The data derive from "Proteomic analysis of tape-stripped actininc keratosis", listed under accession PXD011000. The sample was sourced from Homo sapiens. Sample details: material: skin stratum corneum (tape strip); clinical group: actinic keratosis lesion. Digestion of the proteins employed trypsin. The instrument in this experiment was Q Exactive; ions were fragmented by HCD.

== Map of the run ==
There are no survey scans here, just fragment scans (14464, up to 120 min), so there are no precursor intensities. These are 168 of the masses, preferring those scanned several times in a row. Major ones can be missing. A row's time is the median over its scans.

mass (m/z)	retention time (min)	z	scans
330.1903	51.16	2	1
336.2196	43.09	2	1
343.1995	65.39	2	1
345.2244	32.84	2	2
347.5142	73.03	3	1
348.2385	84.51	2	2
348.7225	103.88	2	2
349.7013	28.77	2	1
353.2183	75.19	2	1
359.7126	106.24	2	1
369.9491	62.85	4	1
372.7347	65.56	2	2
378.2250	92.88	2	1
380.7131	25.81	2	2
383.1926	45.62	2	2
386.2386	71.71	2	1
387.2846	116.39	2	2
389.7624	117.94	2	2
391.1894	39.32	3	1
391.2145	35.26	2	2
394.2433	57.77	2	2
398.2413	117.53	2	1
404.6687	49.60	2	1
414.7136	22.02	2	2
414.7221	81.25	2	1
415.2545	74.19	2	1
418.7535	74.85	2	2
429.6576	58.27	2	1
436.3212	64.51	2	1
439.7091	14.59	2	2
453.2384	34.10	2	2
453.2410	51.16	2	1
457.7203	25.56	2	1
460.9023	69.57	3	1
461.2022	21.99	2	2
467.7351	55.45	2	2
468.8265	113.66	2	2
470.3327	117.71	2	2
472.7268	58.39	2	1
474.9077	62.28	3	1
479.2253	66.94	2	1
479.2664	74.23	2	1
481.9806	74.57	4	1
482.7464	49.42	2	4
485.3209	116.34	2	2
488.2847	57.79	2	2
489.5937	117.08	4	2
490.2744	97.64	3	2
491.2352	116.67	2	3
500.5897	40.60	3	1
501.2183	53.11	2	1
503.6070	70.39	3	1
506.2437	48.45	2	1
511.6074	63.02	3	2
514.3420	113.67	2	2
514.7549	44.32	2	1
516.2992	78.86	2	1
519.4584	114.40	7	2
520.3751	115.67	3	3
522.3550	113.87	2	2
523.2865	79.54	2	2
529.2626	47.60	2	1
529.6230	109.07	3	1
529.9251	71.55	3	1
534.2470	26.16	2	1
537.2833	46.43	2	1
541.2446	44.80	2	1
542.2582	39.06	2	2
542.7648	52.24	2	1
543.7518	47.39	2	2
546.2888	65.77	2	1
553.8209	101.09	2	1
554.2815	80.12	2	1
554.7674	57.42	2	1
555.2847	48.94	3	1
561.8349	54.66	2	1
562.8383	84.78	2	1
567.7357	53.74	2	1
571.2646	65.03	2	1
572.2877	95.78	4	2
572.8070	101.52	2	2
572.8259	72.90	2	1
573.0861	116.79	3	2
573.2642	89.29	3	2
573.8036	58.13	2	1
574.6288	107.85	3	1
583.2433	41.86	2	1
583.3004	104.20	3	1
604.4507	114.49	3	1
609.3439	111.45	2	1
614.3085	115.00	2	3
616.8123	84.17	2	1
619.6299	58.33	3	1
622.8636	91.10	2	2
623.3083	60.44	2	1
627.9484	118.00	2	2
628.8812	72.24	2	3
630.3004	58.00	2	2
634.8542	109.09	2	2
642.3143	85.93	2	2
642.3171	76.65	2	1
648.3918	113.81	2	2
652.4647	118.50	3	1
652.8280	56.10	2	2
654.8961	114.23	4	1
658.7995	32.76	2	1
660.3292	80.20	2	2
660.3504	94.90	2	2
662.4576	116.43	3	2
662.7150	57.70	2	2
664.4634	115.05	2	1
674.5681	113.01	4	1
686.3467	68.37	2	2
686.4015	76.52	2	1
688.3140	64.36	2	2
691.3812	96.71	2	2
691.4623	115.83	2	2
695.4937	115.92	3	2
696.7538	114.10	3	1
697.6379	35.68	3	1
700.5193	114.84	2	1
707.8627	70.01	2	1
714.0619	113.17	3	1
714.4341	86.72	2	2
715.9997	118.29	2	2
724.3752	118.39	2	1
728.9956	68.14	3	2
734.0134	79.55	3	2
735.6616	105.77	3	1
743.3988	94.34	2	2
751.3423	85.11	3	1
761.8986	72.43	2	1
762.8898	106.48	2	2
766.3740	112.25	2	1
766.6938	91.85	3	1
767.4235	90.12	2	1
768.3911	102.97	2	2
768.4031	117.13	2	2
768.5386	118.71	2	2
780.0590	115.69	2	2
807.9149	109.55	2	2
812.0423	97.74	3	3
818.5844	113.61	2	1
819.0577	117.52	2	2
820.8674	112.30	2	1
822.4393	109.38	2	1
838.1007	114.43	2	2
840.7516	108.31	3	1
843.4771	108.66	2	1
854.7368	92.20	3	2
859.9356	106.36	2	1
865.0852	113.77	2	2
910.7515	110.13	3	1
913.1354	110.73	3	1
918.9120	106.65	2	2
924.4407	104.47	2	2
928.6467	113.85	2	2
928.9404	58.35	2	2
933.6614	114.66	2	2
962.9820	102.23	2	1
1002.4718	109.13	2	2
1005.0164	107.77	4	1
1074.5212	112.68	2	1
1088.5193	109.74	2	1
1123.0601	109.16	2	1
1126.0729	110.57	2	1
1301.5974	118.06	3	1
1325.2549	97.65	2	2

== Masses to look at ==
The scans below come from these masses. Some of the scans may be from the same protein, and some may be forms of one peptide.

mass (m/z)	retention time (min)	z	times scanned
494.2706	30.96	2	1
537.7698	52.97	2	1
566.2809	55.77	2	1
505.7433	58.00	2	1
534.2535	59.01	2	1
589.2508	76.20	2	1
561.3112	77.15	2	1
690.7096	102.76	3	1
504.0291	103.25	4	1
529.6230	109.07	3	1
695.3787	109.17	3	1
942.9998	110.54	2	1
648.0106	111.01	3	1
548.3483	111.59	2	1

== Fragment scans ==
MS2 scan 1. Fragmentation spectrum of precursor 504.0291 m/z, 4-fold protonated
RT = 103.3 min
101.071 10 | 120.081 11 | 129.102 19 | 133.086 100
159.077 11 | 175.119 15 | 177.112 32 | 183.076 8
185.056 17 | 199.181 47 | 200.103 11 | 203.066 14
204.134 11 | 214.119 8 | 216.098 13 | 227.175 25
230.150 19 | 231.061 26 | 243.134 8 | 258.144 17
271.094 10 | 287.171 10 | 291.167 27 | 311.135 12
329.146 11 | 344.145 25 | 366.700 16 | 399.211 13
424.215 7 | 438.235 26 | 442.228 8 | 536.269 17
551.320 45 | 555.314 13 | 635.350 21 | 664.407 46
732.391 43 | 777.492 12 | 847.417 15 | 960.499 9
What each peak is: y1+ at 175.119; y3+ at 399.211; y4+ at 536.269; y6+ at 732.391; y6++ at 366.700; y7+ at 847.417; y7++ at 424.215; y8+ at 960.499; b2+ at 227.175; b5+ at 555.314; a2+ at 199.181; internal GGV at 214.119; internal TGG at 216.098; internal EAQ-H2O at 311.135; internal EAQ at 329.146; internal LEAQ at 442.228; immonium Q at 101.071
Top candidate: LLEAQIATGGVIDPVHSHR, high, 99%

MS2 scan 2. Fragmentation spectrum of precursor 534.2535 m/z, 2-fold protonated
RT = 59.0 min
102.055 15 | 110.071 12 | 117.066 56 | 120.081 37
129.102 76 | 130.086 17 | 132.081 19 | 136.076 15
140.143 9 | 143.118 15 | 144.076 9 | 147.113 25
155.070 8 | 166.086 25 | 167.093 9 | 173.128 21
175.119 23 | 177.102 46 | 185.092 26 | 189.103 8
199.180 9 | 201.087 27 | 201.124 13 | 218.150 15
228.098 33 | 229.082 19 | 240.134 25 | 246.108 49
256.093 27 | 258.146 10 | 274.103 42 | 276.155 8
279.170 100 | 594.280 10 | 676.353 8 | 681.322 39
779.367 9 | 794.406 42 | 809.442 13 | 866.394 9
What each peak is: y1+ at 147.113; y2+ at 276.155; y5+ at 594.280; y6+ at 681.322; y7+ at 794.406; b2+ at 274.103; y1-H2O+ at 129.102; y1-NH3+ at 130.086; y2-H2O+ at 258.146; b2-H2O+ at 256.093; a1+ at 117.066; a2+ at 246.108; immonium E at 102.055; immonium F at 120.081
Top candidate: (cam)-SELSGNFEK, low, 60%; else SE(cam)LSGNFEK, very low, 15%
The fragments leave the site open.

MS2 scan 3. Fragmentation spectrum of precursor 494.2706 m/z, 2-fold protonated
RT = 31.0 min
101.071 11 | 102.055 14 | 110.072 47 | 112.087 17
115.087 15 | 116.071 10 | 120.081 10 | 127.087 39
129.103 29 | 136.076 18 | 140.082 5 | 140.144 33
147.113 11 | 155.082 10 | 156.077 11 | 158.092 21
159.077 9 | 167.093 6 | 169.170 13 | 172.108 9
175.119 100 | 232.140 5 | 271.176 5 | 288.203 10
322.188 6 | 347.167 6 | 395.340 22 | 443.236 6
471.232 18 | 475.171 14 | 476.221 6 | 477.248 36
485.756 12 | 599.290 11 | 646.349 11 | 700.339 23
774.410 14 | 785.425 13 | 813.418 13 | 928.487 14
What each peak is: y1+ at 175.119; y2+ at 288.203; y5+ at 646.349; y6+ at 774.410; b3+ at 471.232; b4+ at 599.290; b5+ at 700.339; b6+ at 813.418; y1-NH3+ at 158.092; y2-NH3+ at 271.176; a3+ at 443.236; a6+ at 785.425; p-NH3++ at 485.756; immonium Q at 101.071; immonium E at 102.055; immonium R-NH3 at 112.087
Top candidate: (cam)-RQEQTLR, medium, 75%

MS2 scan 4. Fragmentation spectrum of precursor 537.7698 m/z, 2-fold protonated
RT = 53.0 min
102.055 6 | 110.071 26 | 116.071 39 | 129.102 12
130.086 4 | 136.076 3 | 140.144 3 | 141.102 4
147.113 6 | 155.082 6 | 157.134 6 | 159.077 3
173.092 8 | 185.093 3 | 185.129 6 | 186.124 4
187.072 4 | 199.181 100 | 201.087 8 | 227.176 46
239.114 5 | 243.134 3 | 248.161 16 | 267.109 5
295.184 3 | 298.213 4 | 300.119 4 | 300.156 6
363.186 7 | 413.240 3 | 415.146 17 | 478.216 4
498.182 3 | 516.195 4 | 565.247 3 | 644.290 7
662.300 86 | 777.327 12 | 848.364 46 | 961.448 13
What each peak is: y1+ at 147.113; y2+ at 248.161; y3+ at 363.186; y4+ at 478.216; y5+ at 565.247; y6+ at 662.300; y7+ at 777.327; y8+ at 848.364; y9+ at 961.448; b2+ at 227.176; b3+ at 298.213; b4+ at 413.240; y1-H2O+ at 129.102; y1-NH3+ at 130.086; y6-H2O+ at 644.290; a2+ at 199.181; internal LA-CO at 157.134; internal AD-CO at 159.077; internal PS at 185.093; internal LA at 185.129; internal AD at 187.072; internal DPS at 300.119; internal LAD at 300.156; internal DPSD at 415.146; internal PSDDT at 516.195
Top candidate: ILADPSDDTK, high, 99%

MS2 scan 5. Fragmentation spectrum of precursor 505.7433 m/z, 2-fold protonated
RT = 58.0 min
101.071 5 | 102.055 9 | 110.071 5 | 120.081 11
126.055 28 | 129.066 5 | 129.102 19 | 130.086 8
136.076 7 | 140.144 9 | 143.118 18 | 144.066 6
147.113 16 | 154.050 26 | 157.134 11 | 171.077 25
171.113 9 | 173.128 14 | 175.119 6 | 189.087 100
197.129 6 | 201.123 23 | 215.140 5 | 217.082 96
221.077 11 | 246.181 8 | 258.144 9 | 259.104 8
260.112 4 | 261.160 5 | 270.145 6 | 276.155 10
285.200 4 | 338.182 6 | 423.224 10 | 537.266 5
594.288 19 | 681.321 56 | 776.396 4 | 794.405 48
What each peak is: y1+ at 147.113; y2+ at 276.155; y3+ at 423.224; y4+ at 537.266; y5+ at 594.288; y6+ at 681.321; y7+ at 794.405; b2+ at 217.082; y1-H2O+ at 129.102; y1-NH3+ at 130.086; y2-H2O+ at 258.144; y7-H2O+ at 776.396; a2+ at 189.087; internal LS-CO at 173.128; internal LS at 201.123; internal SGN at 259.104; immonium E at 102.055; immonium F at 120.081
Top candidate: SELSGNFEK, high, 99%

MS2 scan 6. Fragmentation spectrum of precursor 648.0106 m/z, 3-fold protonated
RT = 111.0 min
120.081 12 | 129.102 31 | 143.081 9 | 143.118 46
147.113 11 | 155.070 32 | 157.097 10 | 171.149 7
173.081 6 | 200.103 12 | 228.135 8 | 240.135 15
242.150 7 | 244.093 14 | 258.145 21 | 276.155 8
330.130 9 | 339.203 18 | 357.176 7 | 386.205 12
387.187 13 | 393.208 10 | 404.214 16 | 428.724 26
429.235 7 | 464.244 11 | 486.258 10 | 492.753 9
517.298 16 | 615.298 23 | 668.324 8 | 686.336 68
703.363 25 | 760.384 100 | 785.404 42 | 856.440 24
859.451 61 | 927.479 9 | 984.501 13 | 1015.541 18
What each peak is: y1+ at 147.113; y2+ at 276.155; y3+ at 404.214; y4+ at 517.298; y6+ at 703.363; y7+ at 760.384; y8+ at 859.451; y10+ at 1015.541; b2+ at 258.145; b4+ at 486.258; b5+ at 615.298; b6+ at 686.336; b7+ at 785.404; b8+ at 856.440; b9+ at 927.479; b10+ at 984.501; y1-H2O+ at 129.102; y3-H2O+ at 386.205; y3-NH3+ at 387.187; b2-H2O+ at 240.135; b3-H2O+ at 339.203; b6-H2O+ at 668.324; a1+ at 143.118; internal AA at 143.081; internal GV at 157.097; internal AAG at 200.103; internal AGV at 228.135; internal IQ at 242.150; internal GGE at 244.093; internal EEA at 330.130; internal GGEI at 357.176
Top candidate: (cam)-LSVEEAVAAGVVGGEIQEK, medium, 70%

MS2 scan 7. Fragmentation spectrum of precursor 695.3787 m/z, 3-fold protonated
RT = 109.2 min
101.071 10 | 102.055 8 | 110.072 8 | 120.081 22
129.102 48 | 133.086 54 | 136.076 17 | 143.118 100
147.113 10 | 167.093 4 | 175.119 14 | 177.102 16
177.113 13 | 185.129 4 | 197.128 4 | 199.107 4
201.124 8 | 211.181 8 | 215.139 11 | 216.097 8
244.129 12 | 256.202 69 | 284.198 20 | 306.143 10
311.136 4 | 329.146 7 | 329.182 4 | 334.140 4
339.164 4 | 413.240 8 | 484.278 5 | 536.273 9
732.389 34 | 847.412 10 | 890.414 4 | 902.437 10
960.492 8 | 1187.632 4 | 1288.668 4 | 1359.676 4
What each peak is: y1+ at 175.119; y4+ at 536.273; y6+ at 732.389; y7+ at 847.412; y8+ at 960.492; y11+ at 1187.632; y12+ at 1288.668; b2+ at 284.198; b3+ at 413.240; b4+ at 484.278; a1+ at 143.118; a2+ at 256.202; internal IA at 185.129; internal PV at 197.128; internal TGG at 216.097; internal EAQ-H2O at 311.136; internal EAQ at 329.146; internal TGGI at 329.182; immonium Q at 101.071; immonium E at 102.055; immonium H at 110.072
Top candidate: (cam)-LLEAQIATGGIIDPVHSHR, medium, 70%

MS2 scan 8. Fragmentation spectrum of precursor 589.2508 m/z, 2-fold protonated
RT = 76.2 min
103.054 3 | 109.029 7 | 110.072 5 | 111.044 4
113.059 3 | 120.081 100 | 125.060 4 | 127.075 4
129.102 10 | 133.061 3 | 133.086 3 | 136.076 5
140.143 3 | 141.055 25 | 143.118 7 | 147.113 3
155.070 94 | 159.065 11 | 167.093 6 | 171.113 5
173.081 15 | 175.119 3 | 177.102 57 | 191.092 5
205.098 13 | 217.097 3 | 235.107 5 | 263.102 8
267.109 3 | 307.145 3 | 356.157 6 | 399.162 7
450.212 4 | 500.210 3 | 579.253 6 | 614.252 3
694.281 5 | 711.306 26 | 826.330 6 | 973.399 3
What each peak is: y1+ at 133.061; y3+ at 399.162; y4+ at 500.210; y5+ at 614.252; y6+ at 711.306; y6++ at 356.157; y7+ at 826.330; y8+ at 973.399; b2+ at 205.098; y6-NH3+ at 694.281; a2+ at 177.102; internal FD-CO at 235.107; internal FD at 263.102; internal HE at 267.109; internal PNTH at 450.212; internal PNTHE at 579.253; immonium H at 110.072; immonium F at 120.081
Top candidate: GFFDPNTHEN, high, 99%

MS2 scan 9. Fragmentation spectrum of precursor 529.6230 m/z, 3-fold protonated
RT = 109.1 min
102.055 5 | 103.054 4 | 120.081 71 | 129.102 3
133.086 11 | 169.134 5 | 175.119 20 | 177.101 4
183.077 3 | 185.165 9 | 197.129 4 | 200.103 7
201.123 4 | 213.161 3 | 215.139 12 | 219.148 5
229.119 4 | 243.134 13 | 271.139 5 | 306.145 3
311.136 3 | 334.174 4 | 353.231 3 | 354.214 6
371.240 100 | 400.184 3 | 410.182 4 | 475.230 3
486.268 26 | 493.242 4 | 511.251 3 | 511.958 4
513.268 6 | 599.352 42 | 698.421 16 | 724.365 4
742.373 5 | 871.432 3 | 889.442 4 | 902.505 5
What each peak is: y1+ at 175.119; y3+ at 371.240; y4+ at 486.268; y5+ at 599.352; y6+ at 698.421; y8+ at 902.505; b2+ at 243.134; b5+ at 513.268; b8+ at 742.373; b9+ at 889.442; y3-H2O+ at 353.231; y3-NH3+ at 354.214; b8-H2O+ at 724.365; b9-H2O+ at 871.432; a2+ at 215.139; internal PV-CO at 169.134; internal VI-CO at 185.165; internal PV at 197.129; internal AQ at 200.103; internal ID-CO at 201.123; internal VI at 213.161; internal ID at 229.119; internal AQA at 271.139; internal TGF at 306.145; internal EAQA at 400.184; immonium E at 102.055; immonium F at 120.081
Top candidate: LEAQAATGFVIDPVR, high, 99%

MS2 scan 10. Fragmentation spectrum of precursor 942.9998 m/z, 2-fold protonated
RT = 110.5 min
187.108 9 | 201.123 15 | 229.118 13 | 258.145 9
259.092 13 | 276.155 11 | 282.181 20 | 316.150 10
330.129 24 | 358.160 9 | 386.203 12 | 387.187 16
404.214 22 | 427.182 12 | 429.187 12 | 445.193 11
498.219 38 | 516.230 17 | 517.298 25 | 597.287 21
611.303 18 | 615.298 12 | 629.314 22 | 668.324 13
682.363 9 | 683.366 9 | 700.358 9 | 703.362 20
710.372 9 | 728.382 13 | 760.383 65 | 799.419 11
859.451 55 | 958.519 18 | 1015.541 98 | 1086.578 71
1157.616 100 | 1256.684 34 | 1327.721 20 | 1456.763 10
What each peak is: y2+ at 276.155; y3+ at 404.214; y4+ at 517.298; y6+ at 703.362; y7+ at 760.383; y8+ at 859.451; y9+ at 958.519; y10+ at 1015.541; y11+ at 1086.578; y12+ at 1157.616; y13+ at 1256.684; y14+ at 1327.721; y15+ at 1456.763; b2+ at 201.123; b6+ at 629.314; b7+ at 728.382; b8+ at 799.419; y2-H2O+ at 258.145; y3-H2O+ at 386.203; y3-NH3+ at 387.187; b3-H2O+ at 282.181; b6-H2O+ at 611.303; b7-H2O+ at 710.372; internal SV at 187.108; internal VE at 229.118; internal EE at 259.092; internal SVE at 316.150; internal EEA at 330.129; internal VEE at 358.160; internal SVEE at 445.193
Top candidate: LSVEEAVAAGVVGGEIQEK, high, 99%

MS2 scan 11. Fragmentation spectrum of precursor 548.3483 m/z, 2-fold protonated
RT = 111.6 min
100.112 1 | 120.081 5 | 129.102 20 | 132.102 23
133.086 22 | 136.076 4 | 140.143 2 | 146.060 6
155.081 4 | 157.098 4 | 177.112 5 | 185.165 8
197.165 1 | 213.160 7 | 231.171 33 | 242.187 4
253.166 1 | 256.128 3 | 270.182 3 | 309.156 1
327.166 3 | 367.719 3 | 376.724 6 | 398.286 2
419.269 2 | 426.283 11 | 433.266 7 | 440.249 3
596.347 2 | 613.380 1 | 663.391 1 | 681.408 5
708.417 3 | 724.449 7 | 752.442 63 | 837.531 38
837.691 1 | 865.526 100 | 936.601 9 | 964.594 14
What each peak is: y1+ at 132.102; y2+ at 231.171; b2+ at 157.098; b3+ at 270.182; b4+ at 426.283; b7+ at 681.408; b8+ at 752.442; b8++ at 376.724; b9+ at 865.526; b9++ at 433.266; b10+ at 964.594; y2-H2O+ at 213.160; b5-H2O++ at 253.166; b7-H2O+ at 663.391; b8-H2O++ at 367.719; a2+ at 129.102; a3+ at 242.187; a4+ at 398.286; a8+ at 724.449; a9+ at 837.531; a10+ at 936.601; internal PG at 155.081; internal PGT at 256.128; internal PGTA at 327.166; internal PGTAL at 440.249
Top candidate: GVLRPGTALVL, high, 99%

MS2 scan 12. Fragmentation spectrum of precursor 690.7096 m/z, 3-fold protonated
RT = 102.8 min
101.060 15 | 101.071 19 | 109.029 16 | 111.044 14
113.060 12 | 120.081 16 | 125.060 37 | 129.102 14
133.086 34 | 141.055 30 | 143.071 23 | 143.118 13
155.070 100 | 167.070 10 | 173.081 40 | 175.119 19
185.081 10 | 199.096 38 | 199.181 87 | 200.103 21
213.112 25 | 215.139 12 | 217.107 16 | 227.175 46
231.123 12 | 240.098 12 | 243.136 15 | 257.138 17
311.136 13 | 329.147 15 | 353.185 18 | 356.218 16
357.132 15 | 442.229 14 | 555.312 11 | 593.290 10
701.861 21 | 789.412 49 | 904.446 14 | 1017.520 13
What each peak is: y1+ at 175.119; y4+ at 593.290; y6+ at 789.412; y7+ at 904.446; y8+ at 1017.520; y13++ at 701.861; b2+ at 227.175; b3+ at 356.218; b5+ at 555.312; a2+ at 199.181; internal EAQ-H2O at 311.136; internal EAQ at 329.147; internal LEAQ at 442.229; immonium Q at 101.071
Top candidate: LLEAQIATGGVIDPVHSH(cam)R, very low, 35%; else LLEAQIATGGVIDPVH(cam)SHR, very low, 35%
The fragments leave the site open.

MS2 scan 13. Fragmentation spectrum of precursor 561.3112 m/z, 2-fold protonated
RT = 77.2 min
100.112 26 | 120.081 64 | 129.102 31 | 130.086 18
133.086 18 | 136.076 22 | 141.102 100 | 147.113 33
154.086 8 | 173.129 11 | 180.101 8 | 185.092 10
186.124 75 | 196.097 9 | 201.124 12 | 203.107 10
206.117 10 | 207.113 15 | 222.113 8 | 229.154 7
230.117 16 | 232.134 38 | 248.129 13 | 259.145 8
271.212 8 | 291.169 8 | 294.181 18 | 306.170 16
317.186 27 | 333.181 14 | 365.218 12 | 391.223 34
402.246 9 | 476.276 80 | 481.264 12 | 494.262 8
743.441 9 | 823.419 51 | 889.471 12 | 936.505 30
What each peak is: y1+ at 147.113; y2+ at 294.181; y3+ at 365.218; y4+ at 494.262; y7+ at 823.419; y8+ at 936.505; b1+ at 186.124; y1-H2O+ at 129.102; y1-NH3+ at 130.086; b5-NH3++ at 306.170; a2+ at 271.212; immonium F at 120.081
Top candidate: (cam)-KLTVEEAFK, medium, 80%; else K(cam)LTVEEAFK, very low, 10%
The fragments leave the site open.

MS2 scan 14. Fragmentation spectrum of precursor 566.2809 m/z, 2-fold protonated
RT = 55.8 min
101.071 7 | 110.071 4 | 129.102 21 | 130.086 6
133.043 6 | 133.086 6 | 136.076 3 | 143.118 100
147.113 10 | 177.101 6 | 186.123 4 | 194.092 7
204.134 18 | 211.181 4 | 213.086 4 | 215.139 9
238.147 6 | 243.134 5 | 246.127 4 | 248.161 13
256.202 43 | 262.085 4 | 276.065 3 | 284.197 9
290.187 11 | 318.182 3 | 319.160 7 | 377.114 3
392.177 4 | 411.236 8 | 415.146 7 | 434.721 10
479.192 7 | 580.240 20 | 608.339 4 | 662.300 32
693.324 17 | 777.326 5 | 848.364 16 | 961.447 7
Against scan 4, this peptide measures about 57.02 Da heavier. Shared peaks include scan 4's y1+, y2+, y6+, y7+, y8+ and y9+. Shifted by that mass: that scan's b2+ to 284.197.
What each peak is: y1+ at 147.113; y2+ at 248.161; y6+ at 662.300; y7+ at 777.326; y8+ at 848.364; y9+ at 961.447; b2+ at 284.197; y1-H2O+ at 129.102; y1-NH3+ at 130.086; a1+ at 143.118; a2+ at 256.202; internal DP at 213.086; internal DPSD at 415.146
Top candidate: (cam)-ILADPSDDTK, fairly high, 90%

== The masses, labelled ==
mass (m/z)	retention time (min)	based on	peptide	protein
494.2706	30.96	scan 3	(cam)-RQEQTLR (uncertain)	EPPK1, if the peptide is right
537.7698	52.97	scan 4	ILADPSDDTK	EPPK1
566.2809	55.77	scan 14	(cam)-ILADPSDDTK	EPPK1
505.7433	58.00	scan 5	SELSGNFEK	ANXA11 (or a close relative)
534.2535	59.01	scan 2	(cam)-SELSGNFEK (uncertain)	ANXA11 (or a close relative), if the peptide is right
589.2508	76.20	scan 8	GFFDPNTHEN	EPPK1 (or a close relative)
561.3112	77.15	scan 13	(cam)-KLTVEEAFK (site uncertain)	EPPK1
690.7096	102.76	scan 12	LLEAQIATGGVIDPVHSH(cam)R (only a guess)	EPPK1 (or a close relative), if the peptide is right
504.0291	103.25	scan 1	LLEAQIATGGVIDPVHSHR	EPPK1 (or a close relative)
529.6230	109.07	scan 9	LEAQAATGFVIDPVR	EPPK1
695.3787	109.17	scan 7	(cam)-LLEAQIATGGIIDPVHSHR (uncertain)	EPPK1 (or a close relative), if the peptide is right
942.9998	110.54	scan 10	LSVEEAVAAGVVGGEIQEK	EPPK1
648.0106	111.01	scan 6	(cam)-LSVEEAVAAGVVGGEIQEK (uncertain)	EPPK1, if the peptide is right
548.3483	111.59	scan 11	GVLRPGTALVL	EPPK1

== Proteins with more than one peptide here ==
- Scans 1, 4, 8, 9, 10, 11, 13 and 14: 7 peptides of Epiplakin (EPPK1, P58107). These scans cover residues 719-737, 766-775, 1622-1630, 1717-1726, 2252-2277 and 2281-2299 of its 5088 residues. 2 of the peptides could also come from a close relative. Scans 3, 6, 7 and 12 may belong here too.